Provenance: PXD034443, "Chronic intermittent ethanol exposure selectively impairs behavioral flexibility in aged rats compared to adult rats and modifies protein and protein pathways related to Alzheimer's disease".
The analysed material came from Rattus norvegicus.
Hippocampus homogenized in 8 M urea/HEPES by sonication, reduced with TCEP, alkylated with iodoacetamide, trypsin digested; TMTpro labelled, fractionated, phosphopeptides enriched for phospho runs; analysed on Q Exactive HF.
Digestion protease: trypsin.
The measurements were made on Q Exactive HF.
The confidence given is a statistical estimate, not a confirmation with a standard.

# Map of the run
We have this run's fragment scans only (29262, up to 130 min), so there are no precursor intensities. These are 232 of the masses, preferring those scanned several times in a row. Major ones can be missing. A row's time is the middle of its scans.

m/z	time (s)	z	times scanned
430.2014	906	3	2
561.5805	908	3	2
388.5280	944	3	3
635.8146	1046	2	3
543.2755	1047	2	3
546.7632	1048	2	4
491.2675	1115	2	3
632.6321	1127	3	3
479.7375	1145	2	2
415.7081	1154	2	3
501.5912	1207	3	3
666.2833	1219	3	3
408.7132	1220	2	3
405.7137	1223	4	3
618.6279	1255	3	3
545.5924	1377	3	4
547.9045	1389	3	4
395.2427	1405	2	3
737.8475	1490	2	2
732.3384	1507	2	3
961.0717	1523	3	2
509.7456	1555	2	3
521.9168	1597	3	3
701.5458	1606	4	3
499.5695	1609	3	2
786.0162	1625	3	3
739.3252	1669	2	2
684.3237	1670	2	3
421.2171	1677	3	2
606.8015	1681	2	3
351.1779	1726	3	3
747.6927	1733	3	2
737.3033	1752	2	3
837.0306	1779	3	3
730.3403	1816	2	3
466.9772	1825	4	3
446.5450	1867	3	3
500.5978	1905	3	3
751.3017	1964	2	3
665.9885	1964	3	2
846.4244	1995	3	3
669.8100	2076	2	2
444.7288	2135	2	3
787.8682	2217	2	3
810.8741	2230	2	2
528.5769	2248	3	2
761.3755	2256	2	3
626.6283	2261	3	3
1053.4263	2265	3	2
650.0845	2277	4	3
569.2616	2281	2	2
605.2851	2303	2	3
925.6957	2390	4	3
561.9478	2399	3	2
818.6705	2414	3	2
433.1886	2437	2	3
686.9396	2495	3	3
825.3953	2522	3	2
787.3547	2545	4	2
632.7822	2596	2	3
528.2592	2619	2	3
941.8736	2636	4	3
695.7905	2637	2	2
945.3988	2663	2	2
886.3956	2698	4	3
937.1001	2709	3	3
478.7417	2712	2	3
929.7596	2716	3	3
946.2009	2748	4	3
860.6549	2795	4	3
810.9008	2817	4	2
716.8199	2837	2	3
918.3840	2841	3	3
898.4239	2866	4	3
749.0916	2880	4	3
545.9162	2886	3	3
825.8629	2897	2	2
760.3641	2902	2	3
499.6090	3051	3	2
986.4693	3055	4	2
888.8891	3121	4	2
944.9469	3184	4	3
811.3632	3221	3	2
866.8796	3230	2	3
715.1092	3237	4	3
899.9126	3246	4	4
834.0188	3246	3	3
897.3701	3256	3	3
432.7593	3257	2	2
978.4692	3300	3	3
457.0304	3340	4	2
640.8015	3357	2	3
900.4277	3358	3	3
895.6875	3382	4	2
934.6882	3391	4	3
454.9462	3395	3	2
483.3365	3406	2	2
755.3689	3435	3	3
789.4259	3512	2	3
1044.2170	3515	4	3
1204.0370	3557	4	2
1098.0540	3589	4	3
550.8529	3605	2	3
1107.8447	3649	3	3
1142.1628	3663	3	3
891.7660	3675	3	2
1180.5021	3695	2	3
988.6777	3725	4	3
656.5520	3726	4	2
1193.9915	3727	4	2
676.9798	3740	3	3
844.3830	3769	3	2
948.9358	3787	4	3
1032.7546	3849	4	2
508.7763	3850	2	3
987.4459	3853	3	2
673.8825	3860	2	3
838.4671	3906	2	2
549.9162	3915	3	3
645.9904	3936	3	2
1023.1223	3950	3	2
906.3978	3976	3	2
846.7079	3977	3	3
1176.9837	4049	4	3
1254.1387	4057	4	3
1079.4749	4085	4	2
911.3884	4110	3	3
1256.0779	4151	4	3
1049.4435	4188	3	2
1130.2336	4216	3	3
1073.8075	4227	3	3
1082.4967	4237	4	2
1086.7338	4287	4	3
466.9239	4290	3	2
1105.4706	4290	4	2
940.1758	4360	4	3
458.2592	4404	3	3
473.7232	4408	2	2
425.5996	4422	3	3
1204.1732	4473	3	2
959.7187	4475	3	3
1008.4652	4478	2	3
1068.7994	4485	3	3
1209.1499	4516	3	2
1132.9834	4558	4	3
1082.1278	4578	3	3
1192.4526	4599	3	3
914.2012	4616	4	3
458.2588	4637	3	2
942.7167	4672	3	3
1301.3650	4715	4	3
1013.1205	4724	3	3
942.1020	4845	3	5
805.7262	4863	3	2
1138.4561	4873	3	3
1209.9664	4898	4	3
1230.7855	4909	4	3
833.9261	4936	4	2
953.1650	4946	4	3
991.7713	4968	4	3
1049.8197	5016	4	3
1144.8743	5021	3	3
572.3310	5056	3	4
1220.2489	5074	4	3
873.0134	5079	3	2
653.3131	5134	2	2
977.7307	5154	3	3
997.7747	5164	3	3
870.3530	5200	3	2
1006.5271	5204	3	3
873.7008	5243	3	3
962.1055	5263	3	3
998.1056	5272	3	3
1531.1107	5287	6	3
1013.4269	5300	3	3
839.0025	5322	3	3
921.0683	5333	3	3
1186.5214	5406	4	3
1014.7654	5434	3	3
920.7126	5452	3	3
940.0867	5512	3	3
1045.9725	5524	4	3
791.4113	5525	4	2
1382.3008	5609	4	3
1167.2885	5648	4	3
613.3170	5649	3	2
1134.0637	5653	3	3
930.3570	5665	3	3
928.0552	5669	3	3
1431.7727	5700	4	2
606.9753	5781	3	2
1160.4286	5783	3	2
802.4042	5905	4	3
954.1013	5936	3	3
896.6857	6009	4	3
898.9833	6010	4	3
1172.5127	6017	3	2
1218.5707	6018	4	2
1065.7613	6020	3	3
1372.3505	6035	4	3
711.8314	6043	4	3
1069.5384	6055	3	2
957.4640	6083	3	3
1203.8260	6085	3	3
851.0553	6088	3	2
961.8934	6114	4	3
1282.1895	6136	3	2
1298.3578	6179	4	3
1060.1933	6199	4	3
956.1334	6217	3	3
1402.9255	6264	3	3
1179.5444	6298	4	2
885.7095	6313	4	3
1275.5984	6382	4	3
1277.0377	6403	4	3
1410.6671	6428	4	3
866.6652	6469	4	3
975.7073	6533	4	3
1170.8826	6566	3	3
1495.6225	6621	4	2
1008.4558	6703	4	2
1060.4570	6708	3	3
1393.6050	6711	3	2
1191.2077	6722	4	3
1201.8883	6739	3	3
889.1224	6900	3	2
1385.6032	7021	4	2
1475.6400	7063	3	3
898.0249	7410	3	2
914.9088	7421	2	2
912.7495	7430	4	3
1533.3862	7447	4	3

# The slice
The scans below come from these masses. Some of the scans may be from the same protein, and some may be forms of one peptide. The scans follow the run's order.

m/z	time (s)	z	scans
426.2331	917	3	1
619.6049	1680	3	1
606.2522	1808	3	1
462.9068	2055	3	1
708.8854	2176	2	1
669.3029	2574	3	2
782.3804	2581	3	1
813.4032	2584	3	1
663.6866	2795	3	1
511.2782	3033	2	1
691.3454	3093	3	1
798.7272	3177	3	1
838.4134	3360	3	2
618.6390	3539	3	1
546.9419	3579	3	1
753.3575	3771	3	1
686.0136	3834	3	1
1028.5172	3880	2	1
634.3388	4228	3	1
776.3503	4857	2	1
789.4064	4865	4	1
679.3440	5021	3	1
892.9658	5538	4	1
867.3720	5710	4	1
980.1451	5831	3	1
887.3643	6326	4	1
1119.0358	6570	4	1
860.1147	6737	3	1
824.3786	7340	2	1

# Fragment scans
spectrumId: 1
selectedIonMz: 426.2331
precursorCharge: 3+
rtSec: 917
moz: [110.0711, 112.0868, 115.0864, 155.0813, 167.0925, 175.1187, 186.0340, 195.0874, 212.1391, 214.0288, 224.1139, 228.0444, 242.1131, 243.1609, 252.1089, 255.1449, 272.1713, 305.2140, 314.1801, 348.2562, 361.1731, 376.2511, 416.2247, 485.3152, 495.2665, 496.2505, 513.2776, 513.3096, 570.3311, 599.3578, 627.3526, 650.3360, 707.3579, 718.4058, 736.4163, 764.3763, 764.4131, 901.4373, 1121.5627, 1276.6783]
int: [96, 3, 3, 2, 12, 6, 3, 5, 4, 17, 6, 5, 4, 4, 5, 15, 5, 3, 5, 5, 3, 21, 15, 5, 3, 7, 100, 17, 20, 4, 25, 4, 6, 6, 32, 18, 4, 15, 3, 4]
Fragment matches:
110.0711	immonium H
112.0868	immonium R-NH3
155.0813	internal PG
167.0925	internal HG-CO
175.1187	y1
195.0874	internal HG
242.1131	internal PGS
252.1089	internal HGG
255.1449	y2-NH3
272.1713	y2
305.2140	tag ion
314.1801	b4^2+
348.2562	a1
376.2511	b1
416.2247	y4
485.3152	a2
495.2665	y5-H2O
496.2505	y5-NH3
513.2776	y5
513.3096	b2
570.3311	b3
599.3578	a4
627.3526	b4
650.3360	y6
707.3579	y7
736.4163	a5
764.3763	y8
764.4131	b5
901.4373	y9
1276.6783	p
Top candidate: [TMTpro]-AHGGHPGSPR, high, 99%

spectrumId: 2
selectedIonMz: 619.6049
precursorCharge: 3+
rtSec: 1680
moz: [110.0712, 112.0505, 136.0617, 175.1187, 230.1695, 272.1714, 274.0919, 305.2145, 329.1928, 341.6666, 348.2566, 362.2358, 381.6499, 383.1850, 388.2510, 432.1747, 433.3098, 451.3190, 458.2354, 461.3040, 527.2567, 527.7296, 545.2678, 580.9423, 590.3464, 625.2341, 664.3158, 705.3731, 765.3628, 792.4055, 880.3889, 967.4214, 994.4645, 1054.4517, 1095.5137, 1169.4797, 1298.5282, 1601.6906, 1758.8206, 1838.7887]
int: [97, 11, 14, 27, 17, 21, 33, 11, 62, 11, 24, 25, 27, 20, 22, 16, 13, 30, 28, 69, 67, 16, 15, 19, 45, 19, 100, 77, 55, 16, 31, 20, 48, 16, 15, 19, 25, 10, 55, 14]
Fragment matches:
110.0712	immonium H
175.1187	y1
272.1714	y2
305.2145	tag ion
329.1928	y3
341.6666	y6^2+
362.2358	b1
383.1850	y7-H3PO4^2+
432.1747	y7^2+
433.3098	a2
458.2354	y4
461.3040	b2
527.2567	y5-H2O
527.7296	y10-H3PO4^2+
545.2678	y5
590.3464	b3
664.3158	y6-H2O
705.3731	b4
765.3628	y7-H3PO4
792.4055	b5
880.3889	y8-H3PO4
967.4214	y9-H3PO4
994.4645	b7
1054.4517	y10-H3PO4
1169.4797	y11-H3PO4
1298.5282	y12-H3PO4
Top candidate: [TMTpro]-GVEDSSN[Deamidated]T[Phospho]HSEGPR, fairly high, 90%

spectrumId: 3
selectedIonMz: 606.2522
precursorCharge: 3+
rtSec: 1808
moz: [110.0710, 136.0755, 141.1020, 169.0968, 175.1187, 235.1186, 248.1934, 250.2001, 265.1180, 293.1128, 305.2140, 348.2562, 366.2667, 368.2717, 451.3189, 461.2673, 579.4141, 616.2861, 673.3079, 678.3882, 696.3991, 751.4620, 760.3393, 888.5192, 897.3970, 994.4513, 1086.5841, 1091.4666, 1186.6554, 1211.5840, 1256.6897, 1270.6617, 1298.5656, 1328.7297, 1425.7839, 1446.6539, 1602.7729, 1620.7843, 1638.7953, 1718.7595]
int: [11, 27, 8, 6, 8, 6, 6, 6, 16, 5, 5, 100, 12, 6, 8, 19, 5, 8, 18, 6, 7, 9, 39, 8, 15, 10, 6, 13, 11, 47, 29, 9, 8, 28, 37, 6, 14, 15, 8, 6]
Fragment matches:
110.0710	immonium H
175.1187	y1
305.2140	tag ion
461.2673	b2-H3PO4
616.2861	y5
673.3079	y6
760.3393	y7
897.3970	y8
994.4513	y9
Top candidate: [TMTpro]-SS[Phospho]PS[Phospho]PHSGPC[Carbamidomethyl]PSR, medium, 80% or [TMTpro]-S[Phospho]SPS[Phospho]PHSGPC[Carbamidomethyl]PSR, very low, 20%
The doubt is over which residue is modified.

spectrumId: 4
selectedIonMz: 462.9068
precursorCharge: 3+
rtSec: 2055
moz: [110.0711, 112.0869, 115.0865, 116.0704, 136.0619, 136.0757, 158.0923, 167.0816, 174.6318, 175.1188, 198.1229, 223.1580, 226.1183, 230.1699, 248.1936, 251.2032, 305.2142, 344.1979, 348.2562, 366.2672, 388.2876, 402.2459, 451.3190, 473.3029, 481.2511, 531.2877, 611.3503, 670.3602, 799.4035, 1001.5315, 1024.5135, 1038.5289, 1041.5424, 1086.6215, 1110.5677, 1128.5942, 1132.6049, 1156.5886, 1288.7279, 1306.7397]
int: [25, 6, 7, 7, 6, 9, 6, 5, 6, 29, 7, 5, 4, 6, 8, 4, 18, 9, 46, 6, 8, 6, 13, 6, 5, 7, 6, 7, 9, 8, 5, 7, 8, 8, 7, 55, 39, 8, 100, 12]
Fragment matches:
112.0869	immonium R-NH3
158.0923	y1-NH3
175.1188	y1
305.2142	tag ion
344.1979	y5^2+
402.2459	y3
473.3029	b2-H3PO4
531.2877	y4
670.3602	y5-NH3
799.4035	y6-NH3
1001.5315	b6-H3PO4
Top candidate: [TMTpro]-S[Phospho]VERENIR, high, 98%

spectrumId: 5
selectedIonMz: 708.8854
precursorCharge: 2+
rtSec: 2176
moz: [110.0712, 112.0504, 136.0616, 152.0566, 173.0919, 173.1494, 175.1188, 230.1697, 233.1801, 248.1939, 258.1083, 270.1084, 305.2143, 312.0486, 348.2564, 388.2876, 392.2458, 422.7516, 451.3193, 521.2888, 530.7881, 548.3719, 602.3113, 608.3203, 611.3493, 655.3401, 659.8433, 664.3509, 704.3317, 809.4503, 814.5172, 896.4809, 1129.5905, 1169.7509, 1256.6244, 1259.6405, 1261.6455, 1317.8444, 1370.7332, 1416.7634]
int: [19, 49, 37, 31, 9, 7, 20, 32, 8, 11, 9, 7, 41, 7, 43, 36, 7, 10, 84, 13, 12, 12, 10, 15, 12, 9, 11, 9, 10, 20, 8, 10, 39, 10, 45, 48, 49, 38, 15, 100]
Fragment matches:
305.2143	tag ion
392.2458	b1
451.3193	y1
521.2888	b2
608.3203	b3
611.3493	y2
809.4503	y4
896.4809	y5
1416.7634	p
Top candidate: [TMTpro]-SESPTC[Carbamidomethyl]K[TMTpro], high, 98%

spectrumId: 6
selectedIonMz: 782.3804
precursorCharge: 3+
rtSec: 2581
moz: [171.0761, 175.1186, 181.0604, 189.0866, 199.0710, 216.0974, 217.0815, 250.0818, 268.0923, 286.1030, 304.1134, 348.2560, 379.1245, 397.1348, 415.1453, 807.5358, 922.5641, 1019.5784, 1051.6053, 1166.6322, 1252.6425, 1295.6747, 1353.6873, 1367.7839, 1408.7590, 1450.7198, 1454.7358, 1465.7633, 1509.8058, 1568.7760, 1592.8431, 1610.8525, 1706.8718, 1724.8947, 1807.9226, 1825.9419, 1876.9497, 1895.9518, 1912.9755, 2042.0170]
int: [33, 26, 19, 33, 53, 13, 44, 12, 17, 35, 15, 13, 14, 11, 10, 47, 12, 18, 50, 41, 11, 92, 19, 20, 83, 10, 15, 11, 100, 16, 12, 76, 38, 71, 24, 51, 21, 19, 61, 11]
Fragment matches:
175.1186	y1
189.0866	a2
199.0710	b2-H2O
216.0974	internal TN
217.0815	b2
286.1030	b3-H2O
304.1134	b3
415.1453	b4-H2O
807.5358	y4
922.5641	y5
1051.6053	y6
1166.6322	y7
1295.6747	y8
1408.7590	y9
1509.8058	y10
1592.8431	y11-H2O
1610.8525	y11
1706.8718	y12-H2O
1724.8947	y12
1807.9226	y13-H2O
1825.9419	y13
1895.9518	y14-NH3
1912.9755	y14
2042.0170	y15
Top candidate: ESSESTNTTIEDEDTK[TMTpro]VR, high, 99%

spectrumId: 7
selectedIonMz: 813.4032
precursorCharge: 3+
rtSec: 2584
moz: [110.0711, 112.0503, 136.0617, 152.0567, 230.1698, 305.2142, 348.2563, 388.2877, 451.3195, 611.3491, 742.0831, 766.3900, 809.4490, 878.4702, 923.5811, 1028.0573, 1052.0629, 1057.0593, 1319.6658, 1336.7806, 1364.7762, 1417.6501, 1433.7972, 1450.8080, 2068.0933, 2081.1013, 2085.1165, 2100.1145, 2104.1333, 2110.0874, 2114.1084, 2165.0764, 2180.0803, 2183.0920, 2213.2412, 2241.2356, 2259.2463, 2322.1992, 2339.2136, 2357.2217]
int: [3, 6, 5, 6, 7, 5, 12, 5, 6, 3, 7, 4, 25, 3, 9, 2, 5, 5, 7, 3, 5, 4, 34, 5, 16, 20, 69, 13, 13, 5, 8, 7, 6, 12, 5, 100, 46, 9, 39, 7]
Fragment matches:
305.2142	tag ion
451.3195	y1
611.3491	y2
766.3900	b8-H3PO4^2+
809.4490	y4
878.4702	y5-H3PO4
923.5811	b3
1364.7762	b7-H3PO4
1417.6501	y9-H3PO4
Top candidate: [TMTpro]-K[TMTpro]ADS[Phospho]RSES[Phospho]PTC[Carbamidomethyl]K[TMTpro], low, 45% or [TMTpro]-K[TMTpro]ADSRS[Phospho]ES[Phospho]PTC[Carbamidomethyl]K[TMTpro], low, 45%
The doubt is over which residue is modified.

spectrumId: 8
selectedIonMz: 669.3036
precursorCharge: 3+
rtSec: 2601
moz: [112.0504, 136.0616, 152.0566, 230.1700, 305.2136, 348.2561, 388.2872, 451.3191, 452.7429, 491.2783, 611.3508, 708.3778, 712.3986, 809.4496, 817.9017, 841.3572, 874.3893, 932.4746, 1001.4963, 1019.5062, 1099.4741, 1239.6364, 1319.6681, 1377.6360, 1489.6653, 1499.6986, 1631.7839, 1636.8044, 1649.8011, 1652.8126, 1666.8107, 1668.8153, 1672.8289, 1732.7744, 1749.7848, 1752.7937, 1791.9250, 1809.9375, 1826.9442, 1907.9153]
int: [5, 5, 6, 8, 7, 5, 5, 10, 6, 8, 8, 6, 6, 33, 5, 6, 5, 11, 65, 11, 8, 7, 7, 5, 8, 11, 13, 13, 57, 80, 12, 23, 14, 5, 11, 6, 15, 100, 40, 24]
Relative to scan 5, the neutral mass is about 589.13 Da heavier. The peaks in common include scan 5's y1, y2 and y4.
Fragment matches:
305.2136	tag ion
348.2561	a1
451.3191	y1
491.2783	b2
611.3508	y2
712.3986	y3
809.4496	y4
932.4746	b6-H3PO4
1099.4741	b7-H3PO4
Top candidate: [TMTpro]-ADS[Phospho]RSES[Phospho]PTC[Carbamidomethyl]K[TMTpro], low, 60% or [TMTpro]-ADSRS[Phospho]ES[Phospho]PTC[Carbamidomethyl]K[TMTpro], very low, 30%
The doubt is over which residue is modified.

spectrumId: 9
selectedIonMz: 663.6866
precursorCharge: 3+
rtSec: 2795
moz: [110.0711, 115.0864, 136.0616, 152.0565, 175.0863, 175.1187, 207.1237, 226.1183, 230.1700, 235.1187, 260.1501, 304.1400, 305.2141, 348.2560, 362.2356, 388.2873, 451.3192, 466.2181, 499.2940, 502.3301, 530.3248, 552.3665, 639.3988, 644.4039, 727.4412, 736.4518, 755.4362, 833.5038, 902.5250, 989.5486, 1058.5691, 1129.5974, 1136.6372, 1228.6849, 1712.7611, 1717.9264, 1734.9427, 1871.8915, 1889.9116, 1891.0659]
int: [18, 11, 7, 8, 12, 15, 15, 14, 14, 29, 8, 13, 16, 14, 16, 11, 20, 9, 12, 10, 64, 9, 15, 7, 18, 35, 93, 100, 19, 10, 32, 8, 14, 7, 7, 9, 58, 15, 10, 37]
Fragment matches:
110.0711	immonium H
207.1237	internal PH-CO
226.1183	internal PQ
235.1187	internal PH
305.2141	tag ion
362.2356	b1
451.3192	y1
502.3301	a3
530.3248	b3
552.3665	y2
639.3988	y3
727.4412	a5
736.4518	y4
755.4362	b5
833.5038	y5
902.5250	y6-H3PO4
989.5486	b7
1058.5691	b8-H3PO4
1136.6372	y8-H3PO4
Top candidate: [TMTpro]-GPAPQPHS[Phospho]PPSTK[TMTpro], high, 99%

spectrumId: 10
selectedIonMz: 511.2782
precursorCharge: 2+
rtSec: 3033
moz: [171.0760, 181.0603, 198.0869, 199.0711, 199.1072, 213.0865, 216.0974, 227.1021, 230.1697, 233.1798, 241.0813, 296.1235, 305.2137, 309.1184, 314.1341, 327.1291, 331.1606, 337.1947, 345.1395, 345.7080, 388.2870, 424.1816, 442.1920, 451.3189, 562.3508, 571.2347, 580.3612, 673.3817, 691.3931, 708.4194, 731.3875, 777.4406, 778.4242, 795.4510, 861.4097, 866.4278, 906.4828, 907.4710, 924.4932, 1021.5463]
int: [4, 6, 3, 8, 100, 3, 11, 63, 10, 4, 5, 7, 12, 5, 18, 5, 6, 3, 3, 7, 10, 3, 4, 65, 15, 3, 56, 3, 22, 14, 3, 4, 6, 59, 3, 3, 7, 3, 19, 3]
Fragment matches:
198.0869	b3-H2O
216.0974	b3
296.1235	internal SEP-H2O
305.2137	tag ion
314.1341	internal SEP
327.1291	b4-H2O
345.1395	b4
424.1816	b5-H2O
442.1920	b5
451.3189	y1
562.3508	y2-H2O
571.2347	b6
580.3612	y2
1021.5463	p
Top candidate: GASEPEK[TMTpro], fairly high, 95%

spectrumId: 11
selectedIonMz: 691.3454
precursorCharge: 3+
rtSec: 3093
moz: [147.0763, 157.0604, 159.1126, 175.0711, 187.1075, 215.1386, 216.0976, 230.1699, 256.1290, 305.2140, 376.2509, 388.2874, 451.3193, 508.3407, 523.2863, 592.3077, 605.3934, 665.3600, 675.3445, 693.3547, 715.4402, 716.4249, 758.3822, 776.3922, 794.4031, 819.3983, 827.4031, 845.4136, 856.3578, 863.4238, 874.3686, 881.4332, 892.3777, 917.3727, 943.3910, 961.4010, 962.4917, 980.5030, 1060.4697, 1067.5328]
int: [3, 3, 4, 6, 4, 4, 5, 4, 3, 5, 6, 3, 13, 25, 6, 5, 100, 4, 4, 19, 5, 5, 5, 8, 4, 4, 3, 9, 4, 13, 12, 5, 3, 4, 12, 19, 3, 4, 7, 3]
Fragment matches:
147.0763	internal SS-CO
157.0604	internal SS-H2O
159.1126	internal SV-CO
175.0711	internal SS
187.1075	internal SV
216.0976	internal SQ
305.2140	tag ion
376.2509	b1
451.3193	y1
508.3407	y2
523.2863	b2
592.3077	b3-H3PO4
605.3934	y3
693.3547	b4-H3PO4
715.4402	y4-H2O
716.4249	y4-NH3
794.4031	b5-H3PO4
874.3686	b5-H2O
881.4332	b6-H3PO4
892.3777	b5
961.4010	b6-H2O
980.5030	b7-H3PO4
1060.4697	b7-H2O
1067.5328	b8-H3PO4
Top candidate: [TMTpro]-AM[Oxidation]S[Phospho]TTSVSSSQPGK[TMTpro], fairly high, 95%

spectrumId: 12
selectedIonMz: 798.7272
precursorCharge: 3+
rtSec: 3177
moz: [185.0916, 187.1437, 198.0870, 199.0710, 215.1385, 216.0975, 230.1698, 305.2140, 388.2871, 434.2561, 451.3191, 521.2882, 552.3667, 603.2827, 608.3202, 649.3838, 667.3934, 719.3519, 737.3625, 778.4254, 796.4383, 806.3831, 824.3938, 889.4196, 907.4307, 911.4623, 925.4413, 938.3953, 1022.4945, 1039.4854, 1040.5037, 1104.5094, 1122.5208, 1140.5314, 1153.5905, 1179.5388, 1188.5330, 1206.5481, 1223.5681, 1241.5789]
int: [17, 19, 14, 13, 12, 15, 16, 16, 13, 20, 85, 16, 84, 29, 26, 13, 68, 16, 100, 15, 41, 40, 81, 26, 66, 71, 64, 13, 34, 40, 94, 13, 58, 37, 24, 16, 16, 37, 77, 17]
Fragment matches:
187.1437	internal TI-CO
198.0870	internal TN-H2O
215.1385	internal TI
216.0975	internal TN
305.2140	tag ion
434.2561	b1
451.3191	y1
521.2882	b2
552.3667	y2
608.3202	b3
649.3838	y3-H2O
667.3934	y3
719.3519	b4-H2O
737.3625	b4
778.4254	y4-H2O
796.4383	y4
806.3831	b5-H2O
824.3938	b5
907.4307	b6-H2O
911.4623	y5
925.4413	b6
1022.4945	y6-H2O
1039.4854	b7
1040.5037	y6
1122.5208	b8-H2O
1140.5314	b8
1153.5905	y7
1223.5681	b9-H2O
1241.5789	b9
Top candidate: [TMTpro]-ESSESTNTTIEDEDTK[TMTpro], high, 99%

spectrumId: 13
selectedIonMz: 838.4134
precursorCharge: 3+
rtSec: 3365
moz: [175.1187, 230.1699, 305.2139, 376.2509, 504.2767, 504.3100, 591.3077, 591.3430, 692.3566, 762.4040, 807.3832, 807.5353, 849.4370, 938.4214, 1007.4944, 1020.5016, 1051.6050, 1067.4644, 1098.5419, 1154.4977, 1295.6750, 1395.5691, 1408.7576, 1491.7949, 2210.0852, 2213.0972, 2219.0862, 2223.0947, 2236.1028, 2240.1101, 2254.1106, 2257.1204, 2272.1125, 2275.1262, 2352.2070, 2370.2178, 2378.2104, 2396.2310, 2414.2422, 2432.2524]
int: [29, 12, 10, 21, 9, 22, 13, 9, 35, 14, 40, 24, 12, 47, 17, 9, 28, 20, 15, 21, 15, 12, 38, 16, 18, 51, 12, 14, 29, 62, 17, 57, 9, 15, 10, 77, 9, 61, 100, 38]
Fragment matches:
175.1187	y1
305.2139	tag ion
807.5353	y4
1007.4944	b7-H3PO4
1051.6050	y6
1295.6750	y8
1408.7576	y9
1491.7949	y10-H2O
Top candidate: [TMTpro]-S[Phospho]ESTNTTIEDEDTK[TMTpro]VR, low, 45% or [TMTpro]-SES[Phospho]TNTTIEDEDTK[TMTpro]VR, very low, 30% or [TMTpro]-SEST[Phospho]NTTIEDEDTK[TMTpro]VR, very low, 10% or [TMTpro]-SESTNTT[Phospho]IEDEDTK[TMTpro]VR, very low, 5% or something else, very low, 10%
The doubt is over which residue is modified.

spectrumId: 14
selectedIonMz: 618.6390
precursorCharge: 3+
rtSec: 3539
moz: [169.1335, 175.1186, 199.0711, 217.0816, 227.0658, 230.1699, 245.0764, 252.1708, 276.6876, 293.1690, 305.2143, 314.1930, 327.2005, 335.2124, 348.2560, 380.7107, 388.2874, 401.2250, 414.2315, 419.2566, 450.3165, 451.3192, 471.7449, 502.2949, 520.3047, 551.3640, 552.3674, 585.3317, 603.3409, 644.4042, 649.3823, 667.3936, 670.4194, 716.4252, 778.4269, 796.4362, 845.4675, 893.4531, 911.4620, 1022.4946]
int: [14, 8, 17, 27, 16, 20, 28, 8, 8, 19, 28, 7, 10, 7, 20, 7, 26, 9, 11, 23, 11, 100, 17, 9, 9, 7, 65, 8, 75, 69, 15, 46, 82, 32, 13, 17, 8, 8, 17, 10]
Compared with scan 12, the neutral mass is about 540.26 Da lighter. Shared peaks include scan 12's y1, y2, y3, y4 and y5.
Fragment matches:
199.0711	internal DT-H2O
217.0816	internal DT
227.0658	internal ED-H2O
245.0764	internal ED
276.6876	y2^2+
305.2143	tag ion
419.2566	b1
451.3192	y1
502.2949	b2-H2O
520.3047	b2
552.3674	y2
603.3409	b3-H3PO4
649.3823	y3-H2O
667.3936	y3
716.4252	b4-H3PO4
778.4269	y4-H2O
796.4362	y4
845.4675	b5-H3PO4
893.4531	y5-H2O
911.4620	y5
1022.4946	y6-H2O
Top candidate: [TMTpro]-NTT[Phospho]IEDEDTK[TMTpro], fairly high, 95% or [TMTpro]-NT[Phospho]TIEDEDTK[TMTpro], very low, 5%
The doubt is over which residue is modified.

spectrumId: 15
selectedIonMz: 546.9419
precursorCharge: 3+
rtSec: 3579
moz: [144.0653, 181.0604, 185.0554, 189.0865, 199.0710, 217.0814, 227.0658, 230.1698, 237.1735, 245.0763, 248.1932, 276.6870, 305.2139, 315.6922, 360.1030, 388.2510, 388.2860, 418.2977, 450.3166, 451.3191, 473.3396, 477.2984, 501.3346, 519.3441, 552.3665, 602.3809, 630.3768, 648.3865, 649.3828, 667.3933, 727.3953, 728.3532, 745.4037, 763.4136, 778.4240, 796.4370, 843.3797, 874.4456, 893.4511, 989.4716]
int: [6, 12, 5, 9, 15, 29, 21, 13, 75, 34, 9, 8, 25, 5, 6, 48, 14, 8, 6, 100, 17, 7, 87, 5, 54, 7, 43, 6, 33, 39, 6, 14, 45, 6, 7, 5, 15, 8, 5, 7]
Compared with scan 14, this peptide measures about 215.09 Da lighter. Recurring here: that scan's y1, y2, y2^2+, y3 and y4.
Fragment matches:
189.0865	internal DT-CO
199.0710	internal DT-H2O
217.0814	internal DT
227.0658	internal ED-H2O
245.0763	internal ED
276.6870	y2^2+
305.2139	tag ion
360.1030	internal DED
451.3191	y1
501.3346	b2-H3PO4
552.3665	y2
630.3768	b3-H3PO4
649.3828	y3-H2O
667.3933	y3
728.3532	b3
745.4037	b4-H3PO4
778.4240	y4-H2O
796.4370	y4
843.3797	b4
874.4456	b5-H3PO4
893.4511	y5-H2O
989.4716	b6-H3PO4
Top candidate: [TMTpro]-T[Phospho]IEDEDTK[TMTpro], high, 99%

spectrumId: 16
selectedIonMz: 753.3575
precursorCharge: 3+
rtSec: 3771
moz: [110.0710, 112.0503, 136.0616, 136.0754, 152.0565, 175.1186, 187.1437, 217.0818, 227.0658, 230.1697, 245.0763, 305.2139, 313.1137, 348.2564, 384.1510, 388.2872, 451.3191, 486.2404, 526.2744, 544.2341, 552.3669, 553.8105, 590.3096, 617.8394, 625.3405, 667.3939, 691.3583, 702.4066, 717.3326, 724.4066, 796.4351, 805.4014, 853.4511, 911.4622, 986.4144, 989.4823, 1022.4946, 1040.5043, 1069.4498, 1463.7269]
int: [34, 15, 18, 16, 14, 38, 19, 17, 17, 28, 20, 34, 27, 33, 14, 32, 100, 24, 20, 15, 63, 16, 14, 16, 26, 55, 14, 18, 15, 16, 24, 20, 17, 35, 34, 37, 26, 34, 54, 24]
Relative to scan 14, the neutral mass is about 404.16 Da heavier. The peaks in common include that scan's y1, y2, y3, y4 and y5.
Fragment matches:
305.2139	tag ion
451.3191	y1
552.3669	y2
590.3096	b3-H3PO4
667.3939	y3
691.3583	b4-H3PO4
796.4351	y4
805.4014	b5-H3PO4
911.4622	y5
986.4144	b6-H2O
1022.4946	y6-H2O
1040.5043	y6
Top candidate: [TMTpro]-SES[Phospho]TNTTIEDEDTK[TMTpro], low, 60% or [TMTpro]-S[Phospho]ESTNTTIEDEDTK[TMTpro], very low, 25% or [TMTpro]-SEST[Phospho]NTTIEDEDTK[TMTpro], very low, 10%
The doubt is over which residue is modified.

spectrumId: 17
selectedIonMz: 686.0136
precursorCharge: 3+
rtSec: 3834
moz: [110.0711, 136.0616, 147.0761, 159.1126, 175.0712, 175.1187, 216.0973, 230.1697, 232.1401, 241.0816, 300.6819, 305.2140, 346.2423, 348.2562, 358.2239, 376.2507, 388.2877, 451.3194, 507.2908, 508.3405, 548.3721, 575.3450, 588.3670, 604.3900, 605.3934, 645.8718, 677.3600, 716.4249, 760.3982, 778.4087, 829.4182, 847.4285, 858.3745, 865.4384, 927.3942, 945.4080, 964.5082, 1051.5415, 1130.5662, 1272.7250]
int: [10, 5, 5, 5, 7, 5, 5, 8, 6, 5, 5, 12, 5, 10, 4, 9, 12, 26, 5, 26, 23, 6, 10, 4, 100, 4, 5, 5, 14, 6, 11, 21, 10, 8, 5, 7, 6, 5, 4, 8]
Relative to scan 11, this peptide measures about 16.00 Da lighter. Recurring here: scan 11's b1, y1, y2 and y3. Shifted by that mass: that scan's b2 to 507.2908.
Fragment matches:
147.0761	internal SS-CO
175.0712	internal SS
216.0973	internal SQ
305.2140	tag ion
348.2562	a1
376.2507	b1
451.3194	y1
507.2908	b2
508.3405	y2
588.3670	y3-NH3
605.3934	y3
677.3600	b4-H3PO4
716.4249	y4-NH3
778.4087	b5-H3PO4
858.3745	b5-H2O
865.4384	b6-H3PO4
945.4080	b6-H2O
964.5082	b7-H3PO4
1051.5415	b8-H3PO4
Top candidate: [TMTpro]-AMS[Phospho]TTSVSSSQPGK[TMTpro], medium, 75% or [TMTpro]-AMST[Phospho]TSVSSSQPGK[TMTpro], very low, 20%
The doubt is over which residue is modified.

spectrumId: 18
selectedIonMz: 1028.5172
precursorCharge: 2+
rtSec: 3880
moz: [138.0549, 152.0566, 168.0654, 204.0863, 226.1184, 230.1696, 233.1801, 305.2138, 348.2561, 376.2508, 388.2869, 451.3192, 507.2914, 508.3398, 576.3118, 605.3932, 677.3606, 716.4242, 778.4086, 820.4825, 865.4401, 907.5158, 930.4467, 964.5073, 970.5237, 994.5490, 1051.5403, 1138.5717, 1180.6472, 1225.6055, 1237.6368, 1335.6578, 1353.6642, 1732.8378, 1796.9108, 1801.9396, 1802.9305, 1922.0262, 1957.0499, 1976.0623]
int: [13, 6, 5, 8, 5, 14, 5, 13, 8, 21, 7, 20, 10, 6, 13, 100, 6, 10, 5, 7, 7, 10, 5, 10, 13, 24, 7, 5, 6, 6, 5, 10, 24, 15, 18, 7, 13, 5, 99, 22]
Compared with scan 11, this peptide measures about 15.99 Da lighter. The peaks in common include that scan's b1, y1, y2 and y3. Moved by the same mass: scan 11's b2 to 507.2914.
Fragment matches:
226.1184	internal QP
305.2138	tag ion
348.2561	a1
376.2508	b1
451.3192	y1
507.2914	b2
508.3398	y2
576.3118	b3-H3PO4
605.3932	y3
677.3606	b4-H3PO4
716.4242	y4-NH3
778.4086	b5-H3PO4
820.4825	y5
865.4401	b6-H3PO4
907.5158	y6
964.5073	b7-H3PO4
994.5490	y7
1051.5403	b8-H3PO4
1138.5717	b9-H3PO4
1180.6472	y9
1225.6055	b10-H3PO4
1353.6642	b11-H3PO4
Top candidate: [TMTpro]-AMS[Phospho]TTSVSSSQPGK[TMTpro], fairly high, 90%

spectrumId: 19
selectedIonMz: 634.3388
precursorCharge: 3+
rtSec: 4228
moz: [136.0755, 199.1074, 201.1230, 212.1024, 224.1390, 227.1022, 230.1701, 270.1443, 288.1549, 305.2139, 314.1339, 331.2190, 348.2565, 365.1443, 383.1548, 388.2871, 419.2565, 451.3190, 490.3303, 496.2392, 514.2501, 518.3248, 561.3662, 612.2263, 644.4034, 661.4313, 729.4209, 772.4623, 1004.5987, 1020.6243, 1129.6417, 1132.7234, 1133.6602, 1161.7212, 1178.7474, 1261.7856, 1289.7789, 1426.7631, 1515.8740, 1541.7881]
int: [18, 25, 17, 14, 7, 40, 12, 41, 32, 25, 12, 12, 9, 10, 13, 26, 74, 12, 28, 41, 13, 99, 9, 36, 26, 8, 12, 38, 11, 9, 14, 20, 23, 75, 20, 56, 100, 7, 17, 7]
Fragment matches:
199.1074	internal PE-CO
201.1230	y2-H3PO4
212.1024	internal PN
227.1022	internal PE
288.1549	y3-H3PO4
305.2139	tag ion
314.1339	internal PES
419.2565	b1
490.3303	a2
514.2501	y5-H3PO4
518.3248	b2
561.3662	internal K[TMTpro]Q
612.2263	y5
644.4034	internal PNK[TMTpro]
729.4209	b4
772.4623	internal PNK[TMTpro]Q
1161.7212	b5
1261.7856	a6
1289.7789	b6
1515.8740	b8
Top candidate: [TMTpro]-NVPNK[TMTpro]QPESS[Phospho]L, fairly high, 85% or [TMTpro]-NVPNK[TMTpro]QPES[Phospho]SL, very low, 15%
The doubt is over which residue is modified.

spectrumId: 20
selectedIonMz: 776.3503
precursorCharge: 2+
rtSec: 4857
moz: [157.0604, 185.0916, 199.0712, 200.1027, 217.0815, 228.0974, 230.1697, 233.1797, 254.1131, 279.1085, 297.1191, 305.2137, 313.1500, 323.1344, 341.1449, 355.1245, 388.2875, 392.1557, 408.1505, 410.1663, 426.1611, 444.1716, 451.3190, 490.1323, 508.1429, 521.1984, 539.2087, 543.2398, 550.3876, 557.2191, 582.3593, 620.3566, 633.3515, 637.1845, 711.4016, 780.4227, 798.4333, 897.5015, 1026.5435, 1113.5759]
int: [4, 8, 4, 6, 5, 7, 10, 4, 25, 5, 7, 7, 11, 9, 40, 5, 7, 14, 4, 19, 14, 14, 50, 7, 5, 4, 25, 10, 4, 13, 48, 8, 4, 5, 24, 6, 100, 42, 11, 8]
Fragment matches:
185.0916	b2
199.0712	internal SE-H2O
217.0815	internal SE
254.1131	b3-H3PO4
305.2137	tag ion
341.1449	b4-H3PO4
451.3190	y1
508.1429	b5-H2O
557.2191	b6-H3PO4
582.3593	y2
637.1845	b6-H2O
711.4016	y3
780.4227	y4-H2O
798.4333	y4
897.5015	y5
1026.5435	y6
1113.5759	y7
Top candidate: [Acetyl]-AAS[Phospho]SSEVSEMK[TMTpro], fairly high, 90% or [Acetyl]-AASS[Phospho]SEVSEMK[TMTpro], very low, 10%
The doubt is over which residue is modified.

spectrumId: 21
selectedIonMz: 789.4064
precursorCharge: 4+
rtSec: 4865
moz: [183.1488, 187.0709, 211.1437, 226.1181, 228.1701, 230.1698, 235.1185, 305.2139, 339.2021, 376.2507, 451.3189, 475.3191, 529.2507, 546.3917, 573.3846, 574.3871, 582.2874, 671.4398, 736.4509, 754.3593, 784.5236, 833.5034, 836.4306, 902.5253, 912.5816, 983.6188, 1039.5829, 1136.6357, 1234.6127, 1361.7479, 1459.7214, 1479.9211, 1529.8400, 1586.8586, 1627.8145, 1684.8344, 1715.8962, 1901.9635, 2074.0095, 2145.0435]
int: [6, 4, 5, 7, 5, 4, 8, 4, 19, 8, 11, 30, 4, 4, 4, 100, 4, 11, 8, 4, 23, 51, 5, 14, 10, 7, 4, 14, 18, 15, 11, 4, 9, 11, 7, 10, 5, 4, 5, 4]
Relative to scan 9, the neutral mass is about 1165.56 Da heavier. The peaks in common include scan 9's y1, y4 and y5.
Fragment matches:
183.1488	internal PL-CO
187.0709	internal GE
211.1437	internal PL
226.1181	internal PQ
235.1185	internal PH
305.2139	tag ion
339.2021	internal PLQ
376.2507	b1
451.3189	y1
475.3191	b2
546.3917	a3
574.3871	b3
582.2874	internal PLQAGD
671.4398	b4
736.4509	y4
784.5236	b5
833.5034	y5
902.5253	y6-H3PO4
912.5816	b6
983.6188	b7
1039.5829	y7-H3PO4
1136.6357	y8-H3PO4
1234.6127	y8
1361.7479	y10-H3PO4
1459.7214	y10
1529.8400	y12-H3PO4
1586.8586	y13-H3PO4
1627.8145	y12
1684.8344	y13
1715.8962	y14-H3PO4
1901.9635	y16-H3PO4
2074.0095	y18-H3PO4
2145.0435	y19-H3PO4
Top candidate: [TMTpro]-AVVPLQAGDGEEGPAPQPHS[Phospho]PPSTK[TMTpro], high, 99%

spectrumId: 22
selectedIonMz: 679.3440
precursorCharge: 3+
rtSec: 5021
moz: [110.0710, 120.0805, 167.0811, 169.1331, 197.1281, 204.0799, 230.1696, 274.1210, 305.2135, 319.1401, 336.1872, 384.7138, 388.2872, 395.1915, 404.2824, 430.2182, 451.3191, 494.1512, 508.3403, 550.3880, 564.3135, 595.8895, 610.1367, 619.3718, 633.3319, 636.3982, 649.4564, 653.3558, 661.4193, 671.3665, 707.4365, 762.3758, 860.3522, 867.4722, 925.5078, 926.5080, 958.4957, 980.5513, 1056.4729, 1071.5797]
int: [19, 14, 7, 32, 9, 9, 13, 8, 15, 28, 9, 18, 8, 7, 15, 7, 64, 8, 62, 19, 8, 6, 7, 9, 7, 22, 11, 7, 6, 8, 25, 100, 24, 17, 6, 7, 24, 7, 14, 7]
Fragment matches:
169.1331	internal PV-CO
197.1281	internal PV
274.1210	internal LC[Carbamidomethyl]
305.2135	tag ion
404.2824	b1
451.3191	y1
508.3403	y2
564.3135	b2
619.3718	y3-NH3
633.3319	b3-H3PO4
636.3982	y3
653.3558	y9^2+
707.4365	y4
762.3758	b4-H3PO4
860.3522	b4
867.4722	y5
958.4957	b6-H3PO4
980.5513	y6
1056.4729	b6
1071.5797	b7-H3PO4
Top candidate: [TMTpro]-VC[Carbamidomethyl]S[Phospho]EPVLC[Carbamidomethyl]AQGK[TMTpro], high, 99%

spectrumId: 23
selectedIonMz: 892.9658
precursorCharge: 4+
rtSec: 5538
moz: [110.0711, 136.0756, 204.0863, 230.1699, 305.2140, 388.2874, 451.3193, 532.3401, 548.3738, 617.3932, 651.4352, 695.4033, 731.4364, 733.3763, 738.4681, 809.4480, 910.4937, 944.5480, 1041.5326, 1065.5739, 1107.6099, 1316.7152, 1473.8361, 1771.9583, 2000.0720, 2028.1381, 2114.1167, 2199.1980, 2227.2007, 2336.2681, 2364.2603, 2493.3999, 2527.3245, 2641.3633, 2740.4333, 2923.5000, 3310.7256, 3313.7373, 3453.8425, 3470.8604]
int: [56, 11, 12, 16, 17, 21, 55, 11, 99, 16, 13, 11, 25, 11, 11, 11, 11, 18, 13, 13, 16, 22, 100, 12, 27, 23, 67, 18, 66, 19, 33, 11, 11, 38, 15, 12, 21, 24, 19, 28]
Fragment matches:
110.0711	immonium H
136.0756	immonium Y
305.2140	tag ion
451.3193	y1
532.3401	b2
548.3738	y2
617.3932	y3-H3PO4
695.4033	b3
731.4364	y4-H3PO4
809.4480	b4
910.4937	b5
944.5480	y6-H3PO4
1041.5326	b6
1107.6099	y7-H3PO4
1473.8361	b7
1771.9583	b10
2000.0720	b12
2114.1167	b13
2199.1980	a14
2227.2007	b14
2336.2681	a15
2364.2603	b15
2527.3245	b16
2641.3633	b17
2740.4333	b18
2923.5000	b20-H3PO4
Top candidate: [TMTpro]-NLYNTMK[TMTpro]PSNLDNLHYNVNS[Phospho]PK[TMTpro], high, 99%

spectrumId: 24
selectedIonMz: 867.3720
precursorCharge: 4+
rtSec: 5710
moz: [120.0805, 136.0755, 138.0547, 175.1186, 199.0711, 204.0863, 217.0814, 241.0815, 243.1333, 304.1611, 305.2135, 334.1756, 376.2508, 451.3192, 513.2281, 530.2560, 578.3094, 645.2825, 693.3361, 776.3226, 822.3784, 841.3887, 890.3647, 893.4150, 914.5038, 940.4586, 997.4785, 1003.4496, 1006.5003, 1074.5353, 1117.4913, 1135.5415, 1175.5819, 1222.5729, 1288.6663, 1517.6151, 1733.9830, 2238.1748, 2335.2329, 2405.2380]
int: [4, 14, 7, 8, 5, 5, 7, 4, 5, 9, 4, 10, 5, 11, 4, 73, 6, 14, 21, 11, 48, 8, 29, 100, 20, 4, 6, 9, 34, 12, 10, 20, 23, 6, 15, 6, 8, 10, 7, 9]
Fragment matches:
175.1186	y1
199.0711	internal ES-H2O
217.0814	internal ES
243.1333	internal LE
304.1611	y2
305.2135	tag ion
376.2508	b1
513.2281	y4-NH3
530.2560	y4
578.3094	b3
645.2825	y5
693.3361	b4
776.3226	y6
822.3784	b5
890.3647	y7
893.4150	b6
1003.4496	y8
1006.5003	b7
1117.4913	y9
1135.5415	b8
1222.5729	b9
1517.6151	y13-H2O
Top candidate: [TMTpro]-ASDDEALESEAS[Phospho]IGTADSSENLNMDPEER, very low, 35% or [TMTpro]-ASDDEALESEASIGTADS[Phospho]SENLNMDPEER, very low, 25% or [TMTpro]-ASDDEALESEASIGTADSS[Phospho]ENLNMDPEER, very low, 20% or [TMTpro]-ASDDEALESEASIGT[Phospho]ADSSENLNMDPEER, very low, 15%
The doubt is over which residue is modified.

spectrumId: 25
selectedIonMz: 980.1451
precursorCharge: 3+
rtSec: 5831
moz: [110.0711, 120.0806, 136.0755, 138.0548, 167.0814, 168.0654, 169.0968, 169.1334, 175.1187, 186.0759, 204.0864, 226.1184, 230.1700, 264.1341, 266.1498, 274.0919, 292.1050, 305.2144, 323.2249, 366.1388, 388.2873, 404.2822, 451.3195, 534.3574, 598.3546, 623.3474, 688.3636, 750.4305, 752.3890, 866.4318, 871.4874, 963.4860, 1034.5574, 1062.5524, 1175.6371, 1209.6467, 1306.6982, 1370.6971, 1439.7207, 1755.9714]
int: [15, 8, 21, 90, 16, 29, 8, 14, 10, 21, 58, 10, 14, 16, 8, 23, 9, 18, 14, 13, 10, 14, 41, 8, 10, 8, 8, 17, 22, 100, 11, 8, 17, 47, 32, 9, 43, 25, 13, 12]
Fragment matches:
120.0806	immonium F
266.1498	internal PPA
305.2144	tag ion
451.3195	y1
534.3574	y2-CH4SO
598.3546	y2
623.3474	b4
752.3890	b5
866.4318	b6
871.4874	y5
963.4860	b7
1034.5574	a8
1062.5524	b8
1175.6371	b9
1209.6467	y9-CH4SO
1306.6982	y10-CH4SO
1370.6971	y10
1439.7207	y11-H3PO4
Top candidate: [TMTpro]-GFGGENPVLPES[Phospho]PPASM[Oxidation]SSVM[Oxidation]K[TMTpro], fairly high, 90% or [TMTpro]-GFGGENPVLPESPPAS[Phospho]M[Oxidation]SSVM[Oxidation]K[TMTpro], very low, 5%
The doubt is over which residue is modified.

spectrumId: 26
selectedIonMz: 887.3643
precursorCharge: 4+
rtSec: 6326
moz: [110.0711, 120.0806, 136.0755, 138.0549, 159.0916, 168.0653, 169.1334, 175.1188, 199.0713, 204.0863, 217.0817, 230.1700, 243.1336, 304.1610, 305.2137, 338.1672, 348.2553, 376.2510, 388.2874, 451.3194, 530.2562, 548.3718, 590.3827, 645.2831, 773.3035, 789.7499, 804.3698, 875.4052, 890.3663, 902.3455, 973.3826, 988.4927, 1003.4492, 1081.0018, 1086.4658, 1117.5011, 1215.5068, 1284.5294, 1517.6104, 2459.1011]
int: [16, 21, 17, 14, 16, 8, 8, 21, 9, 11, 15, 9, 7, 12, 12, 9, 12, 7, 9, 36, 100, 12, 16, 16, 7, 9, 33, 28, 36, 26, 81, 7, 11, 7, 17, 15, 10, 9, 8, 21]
Fragment matches:
175.1188	y1
199.0713	internal SE-H2O
217.0817	internal SE
243.1336	internal LE
304.1610	y2
305.2137	tag ion
348.2553	a1
376.2510	b1
530.2562	y4
645.2831	y5
773.3035	b4
804.3698	b5-H3PO4
875.4052	b6-H3PO4
890.3663	y7
902.3455	b5
973.3826	b6
988.4927	b7-H3PO4
1003.4492	y8
1086.4658	b7
1117.5011	y9
1215.5068	b8
1284.5294	b9-H3PO4
1517.6104	y13-H2O
Top candidate: [TMTpro]-AS[Phospho]DDEALES[Phospho]EASIGTADSSENLNMDPEER, very low, 30% or [TMTpro]-AS[Phospho]DDEALESEASIGTADS[Phospho]SENLNMDPEER, very low, 30% or [TMTpro]-AS[Phospho]DDEALESEASIGTADSS[Phospho]ENLNMDPEER, very low, 20% or [TMTpro]-AS[Phospho]DDEALESEAS[Phospho]IGTADSSENLNMDPEER, very low, 10%
The doubt is over which residue is modified.

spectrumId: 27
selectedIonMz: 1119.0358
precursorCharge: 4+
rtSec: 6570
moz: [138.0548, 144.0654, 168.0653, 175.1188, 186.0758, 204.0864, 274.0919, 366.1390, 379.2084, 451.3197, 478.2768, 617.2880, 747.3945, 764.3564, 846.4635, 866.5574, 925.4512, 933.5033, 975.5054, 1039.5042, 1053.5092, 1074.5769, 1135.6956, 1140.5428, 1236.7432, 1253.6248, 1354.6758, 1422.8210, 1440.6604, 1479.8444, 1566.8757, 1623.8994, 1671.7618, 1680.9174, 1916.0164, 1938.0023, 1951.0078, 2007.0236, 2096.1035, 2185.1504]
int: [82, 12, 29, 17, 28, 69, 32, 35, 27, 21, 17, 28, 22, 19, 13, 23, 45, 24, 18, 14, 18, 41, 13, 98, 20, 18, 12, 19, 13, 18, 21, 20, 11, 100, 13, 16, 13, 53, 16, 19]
Fragment matches:
175.1188	y1
379.2084	y3
478.2768	y4
866.5574	b2
925.4512	y8
1053.5092	y9
1135.6956	b5
1140.5428	y10
1236.7432	b6
1253.6248	y11
1354.6758	y12
1422.8210	b7
1479.8444	b8
1566.8757	b9
1623.8994	b10
1671.7618	y15
1680.9174	b11
1938.0023	b13
2007.0236	b14-H3PO4
Top candidate: [TMTpro]-EK[TMTpro]PATTWGSGGPC[Carbamidomethyl]S[Phospho]PTALSDIDSDTISQGNFEVGFR, medium, 65% or [TMTpro]-EK[TMTpro]PATTWGSGGPC[Carbamidomethyl]SPTALS[Phospho]DIDSDTISQGNFEVGFR, very low, 25% or [TMTpro]-EK[TMTpro]PATTWGSGGPC[Carbamidomethyl]SPT[Phospho]ALSDIDSDTISQGNFEVGFR, very low, 10%
The doubt is over which residue is modified.

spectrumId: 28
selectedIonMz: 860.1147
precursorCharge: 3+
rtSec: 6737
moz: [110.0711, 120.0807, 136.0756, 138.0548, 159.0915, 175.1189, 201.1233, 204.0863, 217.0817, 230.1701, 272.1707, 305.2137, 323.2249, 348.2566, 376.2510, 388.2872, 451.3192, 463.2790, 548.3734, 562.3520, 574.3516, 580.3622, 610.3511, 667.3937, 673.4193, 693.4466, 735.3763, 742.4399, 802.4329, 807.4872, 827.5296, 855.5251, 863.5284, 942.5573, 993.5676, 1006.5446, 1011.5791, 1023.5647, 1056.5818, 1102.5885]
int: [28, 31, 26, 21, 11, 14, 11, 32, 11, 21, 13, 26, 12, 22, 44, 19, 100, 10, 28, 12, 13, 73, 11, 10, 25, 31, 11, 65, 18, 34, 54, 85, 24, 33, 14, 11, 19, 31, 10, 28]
Fragment matches:
201.1233	internal TV
217.0817	internal SE
305.2137	tag ion
348.2566	a1
376.2510	b1
451.3192	y1
562.3520	y2-H2O
574.3516	b3
580.3622	y2
673.4193	b4
693.4466	y3
742.4399	b5-H3PO4
807.4872	y4
855.5251	b6-H3PO4
942.5573	b7-H3PO4
1006.5446	y6-NH3
1023.5647	y6
1102.5885	b8-H3PO4
Top candidate: [TMTpro]-APTVS[Phospho]ISC[Carbamidomethyl]LELSENLEK[TMTpro], fairly high, 90% or [TMTpro]-APTVSIS[Phospho]C[Carbamidomethyl]LELSENLEK[TMTpro], very low, 5%
The doubt is over which residue is modified.

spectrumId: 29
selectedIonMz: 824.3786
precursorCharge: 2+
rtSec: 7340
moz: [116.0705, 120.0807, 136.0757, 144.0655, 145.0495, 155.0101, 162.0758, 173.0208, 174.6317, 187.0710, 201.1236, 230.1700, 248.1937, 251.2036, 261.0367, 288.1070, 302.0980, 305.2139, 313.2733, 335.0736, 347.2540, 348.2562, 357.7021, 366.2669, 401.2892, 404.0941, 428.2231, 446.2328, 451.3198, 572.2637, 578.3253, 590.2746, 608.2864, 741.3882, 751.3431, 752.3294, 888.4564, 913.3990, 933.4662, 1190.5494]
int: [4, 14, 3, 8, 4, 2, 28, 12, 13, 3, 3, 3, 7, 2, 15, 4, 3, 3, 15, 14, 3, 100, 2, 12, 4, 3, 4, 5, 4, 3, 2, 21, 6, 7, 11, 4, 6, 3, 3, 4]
Fragment matches: no assignments
Top candidate: no reliable match

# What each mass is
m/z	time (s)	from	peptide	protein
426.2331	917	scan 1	[TMTpro]-AHGGHPGSPR	Prrt2
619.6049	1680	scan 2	[TMTpro]-GVEDSSN[Deamidated]T[Phospho]HSEGPR	Prrt2
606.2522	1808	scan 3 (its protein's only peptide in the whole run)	[TMTpro]-SS[Phospho]PS[Phospho]PHSGPC[Carbamidomethyl]PSR (site uncertain)	Prr5 (rests on one peptide)
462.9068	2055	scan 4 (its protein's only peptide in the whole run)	[TMTpro]-S[Phospho]VERENIR	Fam136a (rests on one peptide)
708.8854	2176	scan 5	[TMTpro]-SESPTC[Carbamidomethyl]K[TMTpro]	Fxyd7
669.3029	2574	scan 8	[TMTpro]-ADS[Phospho]RSES[Phospho]PTC[Carbamidomethyl]K[TMTpro] (site uncertain)	Fxyd7
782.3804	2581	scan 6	ESSESTNTTIEDEDTK[TMTpro]VR	Camk2a
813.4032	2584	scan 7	[TMTpro]-K[TMTpro]ADS[Phospho]RSES[Phospho]PTC[Carbamidomethyl]K[TMTpro] (site uncertain)	Fxyd7
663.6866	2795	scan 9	[TMTpro]-GPAPQPHS[Phospho]PPSTK[TMTpro]	Prrt2
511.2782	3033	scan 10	GASEPEK[TMTpro]	Usp31
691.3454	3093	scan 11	[TMTpro]-AM[Oxidation]S[Phospho]TTSVSSSQPGK[TMTpro]	Dbnl
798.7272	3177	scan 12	[TMTpro]-ESSESTNTTIEDEDTK[TMTpro]	Camk2a
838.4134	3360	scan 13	[TMTpro]-S[Phospho]ESTNTTIEDEDTK[TMTpro]VR (site uncertain)	Camk2a
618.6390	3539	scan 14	[TMTpro]-NTT[Phospho]IEDEDTK[TMTpro] (site uncertain)	Camk2a
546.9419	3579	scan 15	[TMTpro]-T[Phospho]IEDEDTK[TMTpro]	Camk2a
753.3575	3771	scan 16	[TMTpro]-SES[Phospho]TNTTIEDEDTK[TMTpro] (site uncertain)	Camk2a
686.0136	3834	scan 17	[TMTpro]-AMS[Phospho]TTSVSSSQPGK[TMTpro] (site uncertain)	Dbnl
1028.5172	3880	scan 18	[TMTpro]-AMS[Phospho]TTSVSSSQPGK[TMTpro]	Dbnl
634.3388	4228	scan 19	[TMTpro]-NVPNK[TMTpro]QPESS[Phospho]L (site uncertain)	Slc30a1
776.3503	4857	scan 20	[Acetyl]-AAS[Phospho]SSEVSEMK[TMTpro] (site uncertain)	Prrt2
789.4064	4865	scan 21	[TMTpro]-AVVPLQAGDGEEGPAPQPHS[Phospho]PPSTK[TMTpro]	Prrt2
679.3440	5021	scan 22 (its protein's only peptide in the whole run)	[TMTpro]-VC[Carbamidomethyl]S[Phospho]EPVLC[Carbamidomethyl]AQGK[TMTpro]	Lonrf1 (rests on one peptide)
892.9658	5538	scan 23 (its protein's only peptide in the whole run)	[TMTpro]-NLYNTMK[TMTpro]PSNLDNLHYNVNS[Phospho]PK[TMTpro]	Shisa7 (rests on one peptide)
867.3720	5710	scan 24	[TMTpro]-ASDDEALESEAS[Phospho]IGTADSSENLNMDPEER (site uncertain)	Myo9a
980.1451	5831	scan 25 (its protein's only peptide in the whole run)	[TMTpro]-GFGGENPVLPES[Phospho]PPASM[Oxidation]SSVM[Oxidation]K[TMTpro] (site uncertain)	Minar2 (rests on one peptide)
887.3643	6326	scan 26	[TMTpro]-AS[Phospho]DDEALES[Phospho]EASIGTADSSENLNMDPEER (site uncertain)	Myo9a
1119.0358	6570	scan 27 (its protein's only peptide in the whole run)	[TMTpro]-EK[TMTpro]PATTWGSGGPC[Carbamidomethyl]S[Phospho]PTALSDIDSDTISQGNFEVGFR (site uncertain)	Kndc1 (rests on one peptide)
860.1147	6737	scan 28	[TMTpro]-APTVS[Phospho]ISC[Carbamidomethyl]LELSENLEK[TMTpro] (site uncertain)	Slc30a1
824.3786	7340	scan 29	unlabelled	-

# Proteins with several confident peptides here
- Scans 1, 2, 9, 20 and 21: 5 peptides of Proline-rich transmembrane protein 2 (Prrt2, D3ZFB6). These scans cover residues 2-26, 187-211 and 235-244 of its 344 residues.
- Scans 5, 7 and 8: 3 peptides of FXYD domain-containing ion transport regulator 7 (Fxyd7, P59649). These scans cover residues 53-64 of its 80 residues.
- Scans 6, 12, 13, 14, 15 and 16: 6 peptides of Calcium/calmodulin-dependent protein kinase type II subunit alpha (Camk2a, P11275). These scans cover residues 329-346 of its 478 residues.
- Scans 19 and 28: 2 peptides of Proton-coupled zinc antiporter SLC30A1 (Slc30a1, Q62720). These scans cover residues 461-477 and 497-507 of its 507 residues.